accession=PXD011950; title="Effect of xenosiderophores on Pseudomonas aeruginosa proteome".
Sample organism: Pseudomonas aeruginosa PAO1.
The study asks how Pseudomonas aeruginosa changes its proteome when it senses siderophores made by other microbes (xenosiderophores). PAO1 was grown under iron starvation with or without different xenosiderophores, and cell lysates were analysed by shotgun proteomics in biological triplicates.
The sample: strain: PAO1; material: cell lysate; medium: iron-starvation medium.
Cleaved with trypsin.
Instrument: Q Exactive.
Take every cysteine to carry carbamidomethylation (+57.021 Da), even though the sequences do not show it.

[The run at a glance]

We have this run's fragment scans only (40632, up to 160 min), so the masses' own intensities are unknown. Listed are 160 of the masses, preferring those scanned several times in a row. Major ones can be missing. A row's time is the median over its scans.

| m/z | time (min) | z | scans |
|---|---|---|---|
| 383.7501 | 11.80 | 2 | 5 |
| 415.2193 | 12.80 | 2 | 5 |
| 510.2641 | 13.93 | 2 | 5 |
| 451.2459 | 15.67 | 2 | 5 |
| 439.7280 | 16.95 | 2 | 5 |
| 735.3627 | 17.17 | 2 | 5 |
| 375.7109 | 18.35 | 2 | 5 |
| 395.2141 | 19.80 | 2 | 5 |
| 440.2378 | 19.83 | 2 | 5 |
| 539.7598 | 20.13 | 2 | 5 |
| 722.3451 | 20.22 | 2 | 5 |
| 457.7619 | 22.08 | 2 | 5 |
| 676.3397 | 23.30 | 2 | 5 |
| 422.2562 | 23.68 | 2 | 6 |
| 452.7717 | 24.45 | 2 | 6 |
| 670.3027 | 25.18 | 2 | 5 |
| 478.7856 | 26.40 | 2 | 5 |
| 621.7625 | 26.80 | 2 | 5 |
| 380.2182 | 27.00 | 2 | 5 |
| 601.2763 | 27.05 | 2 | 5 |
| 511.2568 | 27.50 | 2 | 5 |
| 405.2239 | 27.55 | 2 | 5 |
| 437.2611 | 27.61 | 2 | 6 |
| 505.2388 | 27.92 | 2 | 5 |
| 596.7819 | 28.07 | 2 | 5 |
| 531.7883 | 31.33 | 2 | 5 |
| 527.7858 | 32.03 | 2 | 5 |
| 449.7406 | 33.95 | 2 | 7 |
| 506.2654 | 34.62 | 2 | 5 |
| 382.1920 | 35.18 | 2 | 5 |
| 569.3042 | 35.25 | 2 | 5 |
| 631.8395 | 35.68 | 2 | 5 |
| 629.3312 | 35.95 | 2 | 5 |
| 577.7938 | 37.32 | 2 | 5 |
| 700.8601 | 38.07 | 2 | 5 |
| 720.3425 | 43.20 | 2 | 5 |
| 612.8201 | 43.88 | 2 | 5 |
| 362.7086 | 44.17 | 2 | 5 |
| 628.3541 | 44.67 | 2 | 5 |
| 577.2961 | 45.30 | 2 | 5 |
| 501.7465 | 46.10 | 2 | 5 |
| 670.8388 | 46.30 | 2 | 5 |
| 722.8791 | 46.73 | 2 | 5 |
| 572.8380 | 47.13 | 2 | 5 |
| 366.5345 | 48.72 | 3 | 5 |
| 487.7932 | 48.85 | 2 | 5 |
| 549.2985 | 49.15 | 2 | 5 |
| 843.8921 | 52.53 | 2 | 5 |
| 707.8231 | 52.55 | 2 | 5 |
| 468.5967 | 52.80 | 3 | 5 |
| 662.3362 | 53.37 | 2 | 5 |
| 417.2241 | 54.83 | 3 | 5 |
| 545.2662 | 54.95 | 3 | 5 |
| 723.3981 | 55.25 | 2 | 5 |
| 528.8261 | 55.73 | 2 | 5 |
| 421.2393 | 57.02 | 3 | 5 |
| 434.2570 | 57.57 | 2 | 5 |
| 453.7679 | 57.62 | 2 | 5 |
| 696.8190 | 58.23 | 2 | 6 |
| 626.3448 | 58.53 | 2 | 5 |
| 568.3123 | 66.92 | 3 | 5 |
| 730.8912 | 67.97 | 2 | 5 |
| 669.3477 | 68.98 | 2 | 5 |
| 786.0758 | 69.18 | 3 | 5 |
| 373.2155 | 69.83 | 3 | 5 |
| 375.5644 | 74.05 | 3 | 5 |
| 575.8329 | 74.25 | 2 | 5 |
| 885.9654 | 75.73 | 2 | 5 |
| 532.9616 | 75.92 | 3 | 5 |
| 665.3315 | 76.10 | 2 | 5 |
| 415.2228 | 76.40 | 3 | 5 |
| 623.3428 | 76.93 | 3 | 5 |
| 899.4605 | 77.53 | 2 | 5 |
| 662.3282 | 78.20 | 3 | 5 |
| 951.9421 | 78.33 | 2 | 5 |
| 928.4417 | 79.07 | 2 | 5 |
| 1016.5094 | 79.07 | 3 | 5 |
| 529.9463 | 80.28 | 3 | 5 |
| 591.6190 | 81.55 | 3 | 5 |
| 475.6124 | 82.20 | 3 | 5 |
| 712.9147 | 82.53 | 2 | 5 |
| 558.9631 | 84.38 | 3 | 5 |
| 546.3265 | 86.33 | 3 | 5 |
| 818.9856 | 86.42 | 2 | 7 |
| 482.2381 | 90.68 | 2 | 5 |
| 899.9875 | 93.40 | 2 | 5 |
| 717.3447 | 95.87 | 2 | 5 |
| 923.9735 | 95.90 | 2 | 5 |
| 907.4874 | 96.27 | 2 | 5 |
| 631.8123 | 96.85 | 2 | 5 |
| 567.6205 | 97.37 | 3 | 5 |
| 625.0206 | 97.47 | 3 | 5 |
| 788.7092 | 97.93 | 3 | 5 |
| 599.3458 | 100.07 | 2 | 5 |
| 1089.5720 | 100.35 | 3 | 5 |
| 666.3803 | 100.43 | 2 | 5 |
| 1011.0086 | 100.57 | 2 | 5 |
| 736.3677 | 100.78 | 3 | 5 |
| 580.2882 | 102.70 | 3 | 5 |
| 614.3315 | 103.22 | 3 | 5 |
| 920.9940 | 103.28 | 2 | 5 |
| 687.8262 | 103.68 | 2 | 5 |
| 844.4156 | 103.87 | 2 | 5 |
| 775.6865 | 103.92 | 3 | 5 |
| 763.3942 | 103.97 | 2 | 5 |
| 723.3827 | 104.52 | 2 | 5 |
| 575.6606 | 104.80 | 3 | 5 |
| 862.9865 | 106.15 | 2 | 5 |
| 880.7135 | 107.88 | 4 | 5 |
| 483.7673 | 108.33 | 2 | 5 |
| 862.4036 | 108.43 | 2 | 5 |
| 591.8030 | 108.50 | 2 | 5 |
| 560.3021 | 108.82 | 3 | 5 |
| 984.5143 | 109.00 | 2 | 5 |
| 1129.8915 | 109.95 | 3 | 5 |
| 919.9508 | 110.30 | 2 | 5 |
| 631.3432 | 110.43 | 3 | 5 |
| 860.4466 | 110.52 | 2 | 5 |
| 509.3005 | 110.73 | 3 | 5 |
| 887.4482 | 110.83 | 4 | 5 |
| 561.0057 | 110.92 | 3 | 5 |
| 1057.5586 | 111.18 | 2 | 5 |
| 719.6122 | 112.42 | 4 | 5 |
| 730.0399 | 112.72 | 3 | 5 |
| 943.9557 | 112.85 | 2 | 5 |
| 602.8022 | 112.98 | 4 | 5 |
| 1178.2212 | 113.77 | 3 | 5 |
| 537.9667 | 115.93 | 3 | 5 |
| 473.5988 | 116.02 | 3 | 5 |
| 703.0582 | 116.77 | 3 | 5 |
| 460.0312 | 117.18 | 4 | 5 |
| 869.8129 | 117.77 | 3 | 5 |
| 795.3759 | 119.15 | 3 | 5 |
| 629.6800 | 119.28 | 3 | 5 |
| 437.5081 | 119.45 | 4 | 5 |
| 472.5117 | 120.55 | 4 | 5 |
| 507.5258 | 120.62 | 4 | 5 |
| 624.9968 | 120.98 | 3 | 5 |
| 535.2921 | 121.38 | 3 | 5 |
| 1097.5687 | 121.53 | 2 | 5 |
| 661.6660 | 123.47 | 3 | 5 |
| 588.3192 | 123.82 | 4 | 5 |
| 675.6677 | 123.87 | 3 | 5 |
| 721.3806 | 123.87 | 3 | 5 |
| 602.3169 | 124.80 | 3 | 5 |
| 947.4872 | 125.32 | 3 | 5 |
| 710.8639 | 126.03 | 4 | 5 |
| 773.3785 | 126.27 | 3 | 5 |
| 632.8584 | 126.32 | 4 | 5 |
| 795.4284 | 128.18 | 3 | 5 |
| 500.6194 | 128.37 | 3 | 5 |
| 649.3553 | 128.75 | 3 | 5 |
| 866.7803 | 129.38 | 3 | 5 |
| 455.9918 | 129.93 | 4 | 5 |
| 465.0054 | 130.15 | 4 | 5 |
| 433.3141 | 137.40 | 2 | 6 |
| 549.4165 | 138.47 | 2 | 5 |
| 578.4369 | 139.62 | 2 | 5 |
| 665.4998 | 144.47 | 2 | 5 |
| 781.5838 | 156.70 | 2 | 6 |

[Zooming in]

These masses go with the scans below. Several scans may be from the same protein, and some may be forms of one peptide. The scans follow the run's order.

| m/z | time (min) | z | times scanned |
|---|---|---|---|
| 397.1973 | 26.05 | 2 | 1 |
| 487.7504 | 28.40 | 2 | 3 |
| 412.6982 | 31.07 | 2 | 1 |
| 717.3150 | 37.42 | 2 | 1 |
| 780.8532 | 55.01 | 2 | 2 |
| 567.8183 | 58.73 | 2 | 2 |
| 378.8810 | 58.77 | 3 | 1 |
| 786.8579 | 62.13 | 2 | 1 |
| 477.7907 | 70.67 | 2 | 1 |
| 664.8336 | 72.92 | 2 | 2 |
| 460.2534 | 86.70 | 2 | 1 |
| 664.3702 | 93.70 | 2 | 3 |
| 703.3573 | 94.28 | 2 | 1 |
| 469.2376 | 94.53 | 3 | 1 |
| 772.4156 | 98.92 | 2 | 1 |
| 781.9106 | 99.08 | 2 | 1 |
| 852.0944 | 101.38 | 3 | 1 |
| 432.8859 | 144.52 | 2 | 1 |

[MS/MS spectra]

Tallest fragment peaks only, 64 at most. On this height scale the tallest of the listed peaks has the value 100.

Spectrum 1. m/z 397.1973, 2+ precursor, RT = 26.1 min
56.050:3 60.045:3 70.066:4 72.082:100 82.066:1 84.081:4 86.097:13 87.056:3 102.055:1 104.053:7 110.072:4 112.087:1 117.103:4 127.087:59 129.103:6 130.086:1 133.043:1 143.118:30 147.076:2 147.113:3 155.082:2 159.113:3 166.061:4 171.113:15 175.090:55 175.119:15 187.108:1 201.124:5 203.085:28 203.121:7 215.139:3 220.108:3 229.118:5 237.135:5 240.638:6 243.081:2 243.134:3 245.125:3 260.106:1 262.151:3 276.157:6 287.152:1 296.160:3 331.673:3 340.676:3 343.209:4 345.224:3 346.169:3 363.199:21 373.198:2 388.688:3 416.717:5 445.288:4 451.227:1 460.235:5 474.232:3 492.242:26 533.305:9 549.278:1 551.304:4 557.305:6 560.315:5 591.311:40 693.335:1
Putative peptide: AMVETSR
Chance of being right: 0.99
Annotation:
ion	m/z
y_1	175.119
y_2	262.151
y_3	363.199
y_4	492.242
y_5	591.311
y_5++	296.160
b_2	203.085
y_2-NH3	245.125
y_3-NH3	346.169
y_4-H2O	474.232
y_5-H2O++	287.152
a_2	175.090
precursor-NH3++	388.688
internal VE-CO	201.124
internal VE	229.118
imm(S)	60.045
imm(V)	72.082
imm(E)	102.055
imm(M)	104.053
imm(R-NH3)	112.087

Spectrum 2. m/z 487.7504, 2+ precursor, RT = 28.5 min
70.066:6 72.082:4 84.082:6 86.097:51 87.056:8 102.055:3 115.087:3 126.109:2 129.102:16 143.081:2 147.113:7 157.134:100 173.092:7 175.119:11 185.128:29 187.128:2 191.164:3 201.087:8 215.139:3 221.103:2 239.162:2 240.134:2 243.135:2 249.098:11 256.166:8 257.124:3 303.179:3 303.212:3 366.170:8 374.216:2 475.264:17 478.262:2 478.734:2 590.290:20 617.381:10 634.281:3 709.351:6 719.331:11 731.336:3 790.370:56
Putative peptide: AIAEDTAQR
Chance of being right: 0.99
Annotation:
ion	m/z
y_1	175.119
y_2	303.179
y_3	374.216
y_4	475.264
y_5	590.290
y_6	719.331
y_7	790.370
b_2	185.128
b_3	256.166
a_2	157.134
internal TA	173.092
internal AE	201.087
imm(L/I)	86.097
imm(E)	102.055

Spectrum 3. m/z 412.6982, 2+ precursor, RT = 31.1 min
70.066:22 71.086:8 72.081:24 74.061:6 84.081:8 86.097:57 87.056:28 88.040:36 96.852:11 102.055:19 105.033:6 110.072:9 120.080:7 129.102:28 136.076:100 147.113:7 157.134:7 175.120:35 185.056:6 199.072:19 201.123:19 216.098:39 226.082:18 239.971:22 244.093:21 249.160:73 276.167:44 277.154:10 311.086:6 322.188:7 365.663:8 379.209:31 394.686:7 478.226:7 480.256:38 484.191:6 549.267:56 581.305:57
Putative peptide: NETTGFR
Chance of being right: 0.99
Annotation:
ion	m/z
y_1	175.120
y_2	322.188
y_3	379.209
y_4	480.256
y_5	581.305
b_2	244.093
b_2-H2O	226.082
a_1	87.056
a_2	216.098
imm(T)	74.061
imm(E)	102.055
imm(F)	120.080

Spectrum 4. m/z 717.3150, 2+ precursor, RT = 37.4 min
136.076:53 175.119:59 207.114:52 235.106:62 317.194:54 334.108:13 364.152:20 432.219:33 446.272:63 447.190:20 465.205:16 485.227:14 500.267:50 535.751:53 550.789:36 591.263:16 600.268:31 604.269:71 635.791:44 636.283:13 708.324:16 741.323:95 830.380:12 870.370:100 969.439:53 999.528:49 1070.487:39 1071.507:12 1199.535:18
Putative peptide: YAETVEHGDDAAR
Chance of being right: 0.90
Annotation:
ion	m/z
y_1	175.119
y_3	317.194
y_4	432.219
y_6	604.269
y_7	741.323
y_8	870.370
y_9	969.439
y_9++	485.227
y_10	1070.487
y_10++	535.751
y_11	1199.535
y_11++	600.268
y_12++	635.791
b_2	235.106
b_3	364.152
b_4	465.205
b_7	830.380
y_11-H2O++	591.263
b_4-H2O	447.190
a_2	207.114
precursor-H2O++	708.324
imm(Y)	136.076

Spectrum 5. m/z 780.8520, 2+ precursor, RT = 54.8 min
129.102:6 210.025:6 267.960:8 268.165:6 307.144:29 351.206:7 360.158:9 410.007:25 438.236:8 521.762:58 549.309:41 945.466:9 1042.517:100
Putative peptide: MNDSAPPSNETEIR
Chance of being right: 0.60
Annotation:
ion	m/z
y_8	945.466
y_9	1042.517
y_9++	521.762

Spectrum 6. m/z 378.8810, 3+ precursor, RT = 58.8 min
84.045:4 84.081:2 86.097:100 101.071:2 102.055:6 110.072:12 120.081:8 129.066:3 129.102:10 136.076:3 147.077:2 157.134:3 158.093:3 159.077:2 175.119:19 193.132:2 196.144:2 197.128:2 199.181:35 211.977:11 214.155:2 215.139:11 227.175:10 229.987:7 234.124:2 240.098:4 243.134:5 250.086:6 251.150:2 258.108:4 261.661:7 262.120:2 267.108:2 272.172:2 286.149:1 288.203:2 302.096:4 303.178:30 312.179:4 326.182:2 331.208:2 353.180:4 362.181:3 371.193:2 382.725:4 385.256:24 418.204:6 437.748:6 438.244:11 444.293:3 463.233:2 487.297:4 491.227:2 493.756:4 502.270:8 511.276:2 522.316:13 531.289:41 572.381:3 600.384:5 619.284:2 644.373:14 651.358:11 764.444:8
Putative peptide: IEQLEHPLR
Chance of being right: 0.99
Annotation:
ion	m/z
y_1	175.119
y_2	288.203
y_3	385.256
y_3++	193.132
y_4	522.316
y_4++	261.661
y_5	651.358
y_5++	326.182
y_6	764.444
y_6++	382.725
y_8++	511.276
b_2	243.134
b_3	371.193
y_1-NH3	158.093
y_7-H2O++	437.748
y_7-NH3++	438.244
y_8-H2O++	502.270
b_3-H2O	353.180
a_2	215.139
internal EQ-H2O	240.098
internal EQ	258.108
internal EH	267.108
imm(E-H2O)	84.045
imm(L/I)	86.097
imm(Q)	101.071
imm(E)	102.055
imm(H)	110.072

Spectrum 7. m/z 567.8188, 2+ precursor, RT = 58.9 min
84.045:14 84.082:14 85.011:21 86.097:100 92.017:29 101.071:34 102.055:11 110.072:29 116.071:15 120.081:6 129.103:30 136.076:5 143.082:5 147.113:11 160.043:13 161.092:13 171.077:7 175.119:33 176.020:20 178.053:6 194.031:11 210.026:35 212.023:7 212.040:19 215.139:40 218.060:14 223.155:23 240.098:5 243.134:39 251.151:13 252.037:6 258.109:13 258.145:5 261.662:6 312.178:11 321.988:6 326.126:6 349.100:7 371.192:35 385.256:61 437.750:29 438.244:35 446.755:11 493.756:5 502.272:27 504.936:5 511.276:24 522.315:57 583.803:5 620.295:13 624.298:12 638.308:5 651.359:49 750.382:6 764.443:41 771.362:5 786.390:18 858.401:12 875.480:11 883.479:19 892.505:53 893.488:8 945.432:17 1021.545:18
The same neutral mass as scan 6, in a different charge state and at about the same time. The peaks in common include scan 6's b_3, y_1, y_3, y_4, y_4++, y_5, y_6 and y_8++.
Putative peptide: IEQLEHPLR
Chance of being right: 0.99
Annotation:
ion	m/z
y_1	175.119
y_3	385.256
y_4	522.315
y_4++	261.662
y_5	651.359
y_6	764.443
y_7	892.505
y_7++	446.755
y_8	1021.545
y_8++	511.276
b_2	243.134
b_3	371.192
b_6	750.382
y_7-NH3	875.480
y_7-H2O++	437.750
y_7-NH3++	438.244
y_8-H2O++	502.272
a_2	215.139
internal EQ-H2O	240.098
internal EQ	258.109
imm(E-H2O)	84.045
imm(L/I)	86.097
imm(Q)	101.071
imm(E)	102.055
imm(H)	110.072

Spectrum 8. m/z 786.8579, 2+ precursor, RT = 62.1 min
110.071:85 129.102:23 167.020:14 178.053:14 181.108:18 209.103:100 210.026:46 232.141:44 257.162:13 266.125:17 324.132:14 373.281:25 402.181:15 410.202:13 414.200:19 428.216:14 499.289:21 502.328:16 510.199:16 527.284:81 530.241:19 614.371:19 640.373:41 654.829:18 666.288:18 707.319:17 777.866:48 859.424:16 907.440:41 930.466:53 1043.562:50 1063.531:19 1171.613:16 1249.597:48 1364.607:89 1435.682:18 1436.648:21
Putative peptide: HADGEGVTVLCSDGR
Chance of being right: 0.90
Annotation:
ion	m/z
y_2	232.141
y_6	707.319
y_8	907.440
y_10	1063.531
y_12	1249.597
y_13	1364.607
y_14	1435.682
b_2	209.103
b_3	324.132
b_5	510.199
b_7	666.288
a_2	181.108
precursor-H2O++	777.866
imm(H)	110.071

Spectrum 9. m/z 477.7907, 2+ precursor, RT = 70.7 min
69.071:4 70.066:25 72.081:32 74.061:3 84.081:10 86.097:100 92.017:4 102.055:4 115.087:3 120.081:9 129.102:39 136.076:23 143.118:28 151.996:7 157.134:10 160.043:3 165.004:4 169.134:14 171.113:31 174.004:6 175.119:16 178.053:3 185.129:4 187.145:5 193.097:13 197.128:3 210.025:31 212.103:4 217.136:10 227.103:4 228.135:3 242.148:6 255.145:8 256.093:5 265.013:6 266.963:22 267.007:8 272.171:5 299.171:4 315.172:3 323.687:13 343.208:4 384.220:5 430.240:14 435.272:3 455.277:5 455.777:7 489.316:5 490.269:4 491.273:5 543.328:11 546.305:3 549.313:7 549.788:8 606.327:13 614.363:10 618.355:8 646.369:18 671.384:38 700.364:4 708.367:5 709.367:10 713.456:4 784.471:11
Putative peptide: VAIGALSAPR
Chance of being right: 0.99
Annotation:
ion	m/z
y_1	175.119
y_2	272.171
y_3	343.208
y_4	430.240
y_5	543.328
y_6	614.363
y_7	671.384
y_8	784.471
b_2	171.113
y_2-NH3	255.145
y_6-NH3++	299.171
y_8-NH3++	384.220
a_2	143.118
internal AI-CO	157.134
internal AI	185.129
internal AIG	242.148
imm(P)	70.066
imm(V)	72.081
imm(L/I)	86.097

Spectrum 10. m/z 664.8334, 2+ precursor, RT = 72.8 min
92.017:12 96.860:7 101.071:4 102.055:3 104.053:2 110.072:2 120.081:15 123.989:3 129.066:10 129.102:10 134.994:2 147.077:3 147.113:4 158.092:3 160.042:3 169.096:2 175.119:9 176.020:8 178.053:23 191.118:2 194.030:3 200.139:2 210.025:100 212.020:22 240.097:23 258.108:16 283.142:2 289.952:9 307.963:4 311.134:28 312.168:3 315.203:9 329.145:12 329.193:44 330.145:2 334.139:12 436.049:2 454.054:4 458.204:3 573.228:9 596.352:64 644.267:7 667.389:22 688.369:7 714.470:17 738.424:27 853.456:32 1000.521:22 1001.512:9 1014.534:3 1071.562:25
Putative peptide: EQAFDAAPAVPGR
Chance of being right: 0.99
Annotation:
ion	m/z
y_1	175.119
y_3	329.193
y_6	596.352
y_7	667.389
y_8	738.424
y_9	853.456
y_10	1000.521
y_11	1071.562
b_2	258.108
b_3	329.145
y_1-NH3	158.092
y_3-NH3	312.168
b_2-H2O	240.097
b_3-H2O	311.134
b_4-H2O	458.204
b_5-H2O	573.228
b_6-H2O	644.267
a_1	102.055
internal AP	169.096
internal AFD	334.139
imm(Q)	101.071
imm(F)	120.081

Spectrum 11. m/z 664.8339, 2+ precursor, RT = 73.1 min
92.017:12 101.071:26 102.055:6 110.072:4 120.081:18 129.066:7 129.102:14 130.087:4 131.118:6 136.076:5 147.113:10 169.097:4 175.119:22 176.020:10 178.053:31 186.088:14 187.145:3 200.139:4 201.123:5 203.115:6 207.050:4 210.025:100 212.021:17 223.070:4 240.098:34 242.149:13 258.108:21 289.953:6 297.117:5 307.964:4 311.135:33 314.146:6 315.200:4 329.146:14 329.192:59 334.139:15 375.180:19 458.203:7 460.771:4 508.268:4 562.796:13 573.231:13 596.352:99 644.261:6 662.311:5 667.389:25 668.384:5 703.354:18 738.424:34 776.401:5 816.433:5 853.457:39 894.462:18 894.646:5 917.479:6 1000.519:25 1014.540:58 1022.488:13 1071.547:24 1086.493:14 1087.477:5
The same precursor as scan 10 and at about the same time. The peaks in common include that scan's y_1, y_3, y_6, y_7, y_8, y_9, y_10 and y_11.
Putative peptide: EQAFDAAPAVPGR
Chance of being right: 0.99
Annotation:
ion	m/z
y_1	175.119
y_3	329.192
y_6	596.352
y_7	667.389
y_8	738.424
y_9	853.457
y_10	1000.519
y_11	1071.547
b_2	258.108
b_3	329.146
b_2-H2O	240.098
b_3-H2O	311.135
b_4-H2O	458.203
b_5-H2O	573.231
b_6-H2O	644.261
a_1	102.055
internal AP	169.097
internal AFD	334.139
imm(Q)	101.071
imm(F)	120.081

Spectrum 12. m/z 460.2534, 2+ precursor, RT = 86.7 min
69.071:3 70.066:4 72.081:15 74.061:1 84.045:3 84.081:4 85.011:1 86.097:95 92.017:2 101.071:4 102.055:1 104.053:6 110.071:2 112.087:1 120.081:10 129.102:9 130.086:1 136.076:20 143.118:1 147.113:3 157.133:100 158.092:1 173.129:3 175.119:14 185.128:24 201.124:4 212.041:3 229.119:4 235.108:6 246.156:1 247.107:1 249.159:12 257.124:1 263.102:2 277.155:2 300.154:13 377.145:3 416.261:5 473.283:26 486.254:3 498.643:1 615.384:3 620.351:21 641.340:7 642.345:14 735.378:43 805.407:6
Putative peptide: AIDFGGLAR
Chance of being right: 0.99
Annotation:
ion	m/z
y_1	175.119
y_2	246.156
y_4	416.261
y_5	473.283
y_6	620.351
y_7	735.378
b_2	185.128
b_3	300.154
y_1-NH3	158.092
a_2	157.133
internal ID-CO	201.124
internal ID	229.119
internal DF-CO	235.108
internal DF	263.102
internal DFGG	377.145
imm(L/I)	86.097
imm(R-NH3)	112.087
imm(F)	120.081

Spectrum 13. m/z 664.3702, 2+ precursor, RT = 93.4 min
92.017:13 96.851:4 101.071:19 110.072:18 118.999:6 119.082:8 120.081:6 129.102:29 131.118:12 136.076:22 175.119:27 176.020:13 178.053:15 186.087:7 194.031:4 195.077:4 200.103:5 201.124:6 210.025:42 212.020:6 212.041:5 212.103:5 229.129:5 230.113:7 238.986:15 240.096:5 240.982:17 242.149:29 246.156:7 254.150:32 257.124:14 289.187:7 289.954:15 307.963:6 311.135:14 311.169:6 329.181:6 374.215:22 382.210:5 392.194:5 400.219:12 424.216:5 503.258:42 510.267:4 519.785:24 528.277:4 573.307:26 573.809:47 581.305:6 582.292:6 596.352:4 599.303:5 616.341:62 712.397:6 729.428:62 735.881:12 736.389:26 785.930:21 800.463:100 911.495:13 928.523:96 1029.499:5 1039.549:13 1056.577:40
Putative peptide: ASLQQALLEQAR
Chance of being right: 0.99
Annotation:
ion	m/z
y_1	175.119
y_2	246.156
y_3	374.215
y_4	503.258
y_5	616.341
y_6	729.428
y_7	800.463
y_8	928.523
y_9	1056.577
b_4	400.219
b_5	528.277
b_7	712.397
y_2-NH3	229.129
y_8-NH3	911.495
y_9-NH3	1039.549
y_9-H2O++	519.785
b_3-H2O	254.150
b_4-H2O	382.210
b_5-H2O	510.267
b_6-H2O	581.305
b_6-NH3	582.292
internal QA	200.103
internal SL	201.124
internal LQ	242.149
internal QQ	257.124
internal SLQ-H2O	311.169
internal SLQ	329.181
imm(Q)	101.071

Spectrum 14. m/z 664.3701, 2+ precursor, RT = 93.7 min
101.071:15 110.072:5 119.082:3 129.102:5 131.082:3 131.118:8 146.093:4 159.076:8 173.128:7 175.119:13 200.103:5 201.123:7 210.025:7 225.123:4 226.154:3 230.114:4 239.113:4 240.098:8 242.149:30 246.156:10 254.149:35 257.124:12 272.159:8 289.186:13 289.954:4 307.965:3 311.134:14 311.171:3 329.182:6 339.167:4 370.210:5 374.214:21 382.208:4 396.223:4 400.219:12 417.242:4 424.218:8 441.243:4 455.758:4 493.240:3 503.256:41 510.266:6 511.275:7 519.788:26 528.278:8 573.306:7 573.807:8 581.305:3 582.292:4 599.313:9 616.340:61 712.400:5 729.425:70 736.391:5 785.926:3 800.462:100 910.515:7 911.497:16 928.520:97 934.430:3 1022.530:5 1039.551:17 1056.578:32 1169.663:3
Same precursor as scan 13 and at about the same time. The peaks in common include that scan's y_2, y_3, y_4, y_5, y_6, y_7, y_8 and y_9.
Putative peptide: ASLQQALLEQAR
Chance of being right: 0.99
Annotation:
ion	m/z
y_1	175.119
y_2	246.156
y_3	374.214
y_4	503.256
y_5	616.340
y_6	729.425
y_7	800.462
y_8	928.520
y_9	1056.578
y_10	1169.663
b_2	159.076
b_3	272.159
b_4	400.219
b_5	528.278
b_6	599.313
b_7	712.400
y_8-H2O	910.515
y_8-NH3	911.497
y_8-H2O++	455.758
y_9-NH3	1039.551
y_9-H2O++	519.788
b_3-H2O	254.149
b_4-H2O	382.208
b_5-H2O	510.266
b_6-H2O	581.305
b_6-NH3	582.292
a_2	131.082
internal SL-CO	173.128
internal QA	200.103
internal SL	201.123
internal LQ	242.149
internal QQ	257.124
internal SLQ-H2O	311.171
internal SLQ	329.182
internal LQQ	370.210
internal LQQA	441.243
imm(Q)	101.071

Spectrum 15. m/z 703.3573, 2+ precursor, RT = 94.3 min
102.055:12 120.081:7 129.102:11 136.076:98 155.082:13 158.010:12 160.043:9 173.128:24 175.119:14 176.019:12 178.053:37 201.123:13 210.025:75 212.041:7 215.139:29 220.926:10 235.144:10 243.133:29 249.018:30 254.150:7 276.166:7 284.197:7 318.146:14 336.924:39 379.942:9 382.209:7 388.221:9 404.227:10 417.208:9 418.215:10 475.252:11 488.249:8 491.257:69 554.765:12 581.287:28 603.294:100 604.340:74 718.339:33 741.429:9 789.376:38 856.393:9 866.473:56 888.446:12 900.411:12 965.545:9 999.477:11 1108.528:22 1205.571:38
Putative peptide: VTPGYVAHYWGR
Chance of being right: 0.99
Annotation:
ion	m/z
y_1	175.119
y_3	418.215
y_4	581.287
y_5	718.339
y_6	789.376
y_7	888.446
y_9	1108.528
y_9++	554.765
y_10	1205.571
y_10++	603.294
b_2	201.123
a_2	173.128
internal PGY	318.146
internal PGYV	417.208
internal PGYVA	488.249
imm(Y)	136.076

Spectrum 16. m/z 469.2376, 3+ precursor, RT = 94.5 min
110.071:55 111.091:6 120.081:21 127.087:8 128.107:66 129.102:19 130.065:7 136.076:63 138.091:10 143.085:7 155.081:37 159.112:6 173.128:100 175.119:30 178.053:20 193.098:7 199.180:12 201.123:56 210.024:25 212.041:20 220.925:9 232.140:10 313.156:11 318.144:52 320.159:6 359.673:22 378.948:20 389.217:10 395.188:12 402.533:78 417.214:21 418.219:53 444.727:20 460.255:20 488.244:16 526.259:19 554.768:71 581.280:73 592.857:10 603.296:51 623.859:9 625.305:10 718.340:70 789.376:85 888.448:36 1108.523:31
Same neutral mass as scan 15, in a different charge state and at about the same time. Recurring here: that scan's y_3, y_4, y_5, y_6, y_7, y_9, y_9++ and y_10++.
Putative peptide: VTPGYVAHYWGR
Chance of being right: 0.99
Annotation:
ion	m/z
y_1	175.119
y_2	232.140
y_3	418.219
y_4	581.280
y_5	718.340
y_5++	359.673
y_6	789.376
y_6++	395.188
y_7	888.448
y_7++	444.727
y_8++	526.259
y_9	1108.523
y_9++	554.768
y_10++	603.296
y_10+++	402.533
b_2	201.123
a_2	173.128
internal PG-CO	127.087
internal PG	155.081
internal PGY	318.144
internal GYV	320.159
internal PGYV	417.214
internal PGYVAH	625.305
imm(H)	110.071
imm(Y)	136.076

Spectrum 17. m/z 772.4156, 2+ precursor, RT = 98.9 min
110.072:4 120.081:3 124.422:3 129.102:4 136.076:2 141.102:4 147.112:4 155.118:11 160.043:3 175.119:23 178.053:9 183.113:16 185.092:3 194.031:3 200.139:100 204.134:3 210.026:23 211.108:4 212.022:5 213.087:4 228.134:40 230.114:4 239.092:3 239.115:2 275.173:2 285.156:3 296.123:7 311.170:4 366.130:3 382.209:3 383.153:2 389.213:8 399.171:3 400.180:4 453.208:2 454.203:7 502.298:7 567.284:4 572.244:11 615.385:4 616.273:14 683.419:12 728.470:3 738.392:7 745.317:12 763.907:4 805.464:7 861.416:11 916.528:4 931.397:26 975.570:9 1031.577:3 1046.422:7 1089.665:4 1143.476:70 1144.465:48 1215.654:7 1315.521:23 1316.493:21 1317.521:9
Putative peptide: NLTANNGMLLLNAGK
Chance of being right: 0.99
Annotation:
ion	m/z
y_1	147.112
y_2	204.134
y_3	275.173
y_4	389.213
y_5	502.298
y_6	615.385
y_7	728.470
y_9	916.528
y_12	1215.654
b_2	228.134
y_1-H2O	129.102
b_2-NH3	211.108
b_3-H2O	311.170
b_4-H2O	382.209
a_2	200.139
precursor-NH3++	763.907
Likely interfering peptide: NLGDPDWEYYDR (2+), giving y_1 175.119, b_3 285.156, b_4 400.180, y_3 453.208, y_4 616.273, y_5 745.317, y_6 931.397, y_7 1046.422, y_8 1143.476, y_10 1315.521

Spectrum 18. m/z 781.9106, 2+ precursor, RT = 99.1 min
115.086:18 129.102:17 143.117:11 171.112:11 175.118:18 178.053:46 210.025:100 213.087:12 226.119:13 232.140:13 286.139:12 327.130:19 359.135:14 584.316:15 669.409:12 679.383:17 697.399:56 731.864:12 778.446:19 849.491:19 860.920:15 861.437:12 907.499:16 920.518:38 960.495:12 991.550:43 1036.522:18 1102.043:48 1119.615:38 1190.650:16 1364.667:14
Putative peptide: VADSAQAAAVYLVER
Chance of being right: 0.99
Annotation:
ion	m/z
y_1	175.118
y_5	679.383
y_6	778.446
y_7	849.491
y_8	920.518
y_9	991.550
y_10	1119.615
y_11	1190.650
b_2	171.112
b_3	286.139
a_2	143.117

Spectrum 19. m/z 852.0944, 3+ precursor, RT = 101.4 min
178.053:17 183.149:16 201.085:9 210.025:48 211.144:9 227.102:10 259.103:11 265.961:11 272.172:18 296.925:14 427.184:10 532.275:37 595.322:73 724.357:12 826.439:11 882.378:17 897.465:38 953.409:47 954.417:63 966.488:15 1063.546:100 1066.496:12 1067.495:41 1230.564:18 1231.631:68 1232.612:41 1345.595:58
Putative peptide: EALLAAEQAPEAEPAPLEEPPEPR
Chance of being right: 0.90
Annotation:
ion	m/z
y_2	272.172
y_5	595.322
y_6	724.357
y_8	966.488
y_9	1063.546
y_9++	532.275
y_11	1231.631
b_2	201.085
b_8	826.439
b_9	897.465
internal PL-CO	183.149
internal PL	211.144
internal PE	227.102
internal PEAE	427.184

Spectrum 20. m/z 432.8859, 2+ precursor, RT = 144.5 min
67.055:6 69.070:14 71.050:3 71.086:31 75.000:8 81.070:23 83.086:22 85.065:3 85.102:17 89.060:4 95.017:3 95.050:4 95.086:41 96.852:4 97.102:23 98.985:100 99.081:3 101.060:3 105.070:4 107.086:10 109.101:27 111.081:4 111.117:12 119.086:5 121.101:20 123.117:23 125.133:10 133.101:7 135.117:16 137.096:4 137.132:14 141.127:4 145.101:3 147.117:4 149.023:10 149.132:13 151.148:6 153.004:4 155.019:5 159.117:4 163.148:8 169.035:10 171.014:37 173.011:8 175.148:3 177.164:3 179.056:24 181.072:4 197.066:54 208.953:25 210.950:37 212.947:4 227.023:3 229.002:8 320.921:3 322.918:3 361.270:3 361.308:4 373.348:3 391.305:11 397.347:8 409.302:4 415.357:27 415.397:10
Putative peptide: no peptide assigned

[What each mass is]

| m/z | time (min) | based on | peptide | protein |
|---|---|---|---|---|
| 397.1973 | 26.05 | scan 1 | AMVETSR | Probable FAD-dependent monooxygenase (Q9HYR7) |
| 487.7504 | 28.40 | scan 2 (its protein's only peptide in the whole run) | AIAEDTAQR | nicotinamidase (Q9HUP5) (rests on one peptide) |
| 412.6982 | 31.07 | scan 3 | NETTGFR | Sulfatase-modifying factor enzyme-like domain-containing protein (Q9I761) |
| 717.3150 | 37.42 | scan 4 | YAETVEHGDDAAR | tagJ |
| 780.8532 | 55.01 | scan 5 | MNDSAPPSNETEIR (uncertain) | Probable two-component response regulator (Q9I0R4), if the peptide is right |
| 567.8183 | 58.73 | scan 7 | IEQLEHPLR | Probable FAD-dependent monooxygenase (Q9HYR7) |
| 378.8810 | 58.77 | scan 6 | IEQLEHPLR | Probable FAD-dependent monooxygenase (Q9HYR7) |
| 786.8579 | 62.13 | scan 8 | HADGEGVTVLCSDGR | Probable FAD-dependent monooxygenase (Q9HYR7) |
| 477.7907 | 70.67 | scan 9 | VAIGALSAPR | Sulfatase-modifying factor enzyme-like domain-containing protein (Q9I761) |
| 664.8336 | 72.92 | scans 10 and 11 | EQAFDAAPAVPGR | tagJ |
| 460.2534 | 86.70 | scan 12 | AIDFGGLAR | Probable FAD-dependent monooxygenase (Q9HYR7) |
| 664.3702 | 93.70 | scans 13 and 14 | ASLQQALLEQAR | Probable FAD-dependent monooxygenase (Q9HYR7) |
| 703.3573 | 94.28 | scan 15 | VTPGYVAHYWGR | Probable FAD-dependent monooxygenase (Q9HYR7) |
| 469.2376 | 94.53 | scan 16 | VTPGYVAHYWGR | Probable FAD-dependent monooxygenase (Q9HYR7) |
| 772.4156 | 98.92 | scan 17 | NLTANNGMLLLNAGK | Probable two-component response regulator (Q9I0R4) |
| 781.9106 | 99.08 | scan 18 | VADSAQAAAVYLVER | HTH cro/C1-type domain-containing protein (Q9HZF2) |
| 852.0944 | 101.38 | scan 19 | EALLAAEQAPEAEPAPLEEPPEPR | HTH cro/C1-type domain-containing protein (Q9HZF2) |
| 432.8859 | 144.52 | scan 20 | unknown | - |

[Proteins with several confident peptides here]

- Scans 1, 6, 7, 8, 12, 13, 14, 15 and 16: 6 peptides of Probable FAD-dependent monooxygenase (PA3328, Q9HYR7). These scans cover residues 87-95, 107-118, 134-148, 194-205, 339-345 and 350-358 of its 388 residues.
- Scans 3 and 9: 2 peptides of Sulfatase-modifying factor enzyme-like domain-containing protein (PA0071, Q9I761). These scans cover residues 351-367 of its 570 residues.
- Scans 4, 10 and 11: 2 peptides of Type VI secretion system accessory component TagJ (tagJ, Q9I746). These scans cover residues 143-155 and 228-240 of its 281 residues.
- Scans 18 and 19: 2 peptides of HTH cro/C1-type domain-containing protein (PA3056, Q9HZF2). These scans cover residues 83-97 and 121-144 of its 158 residues.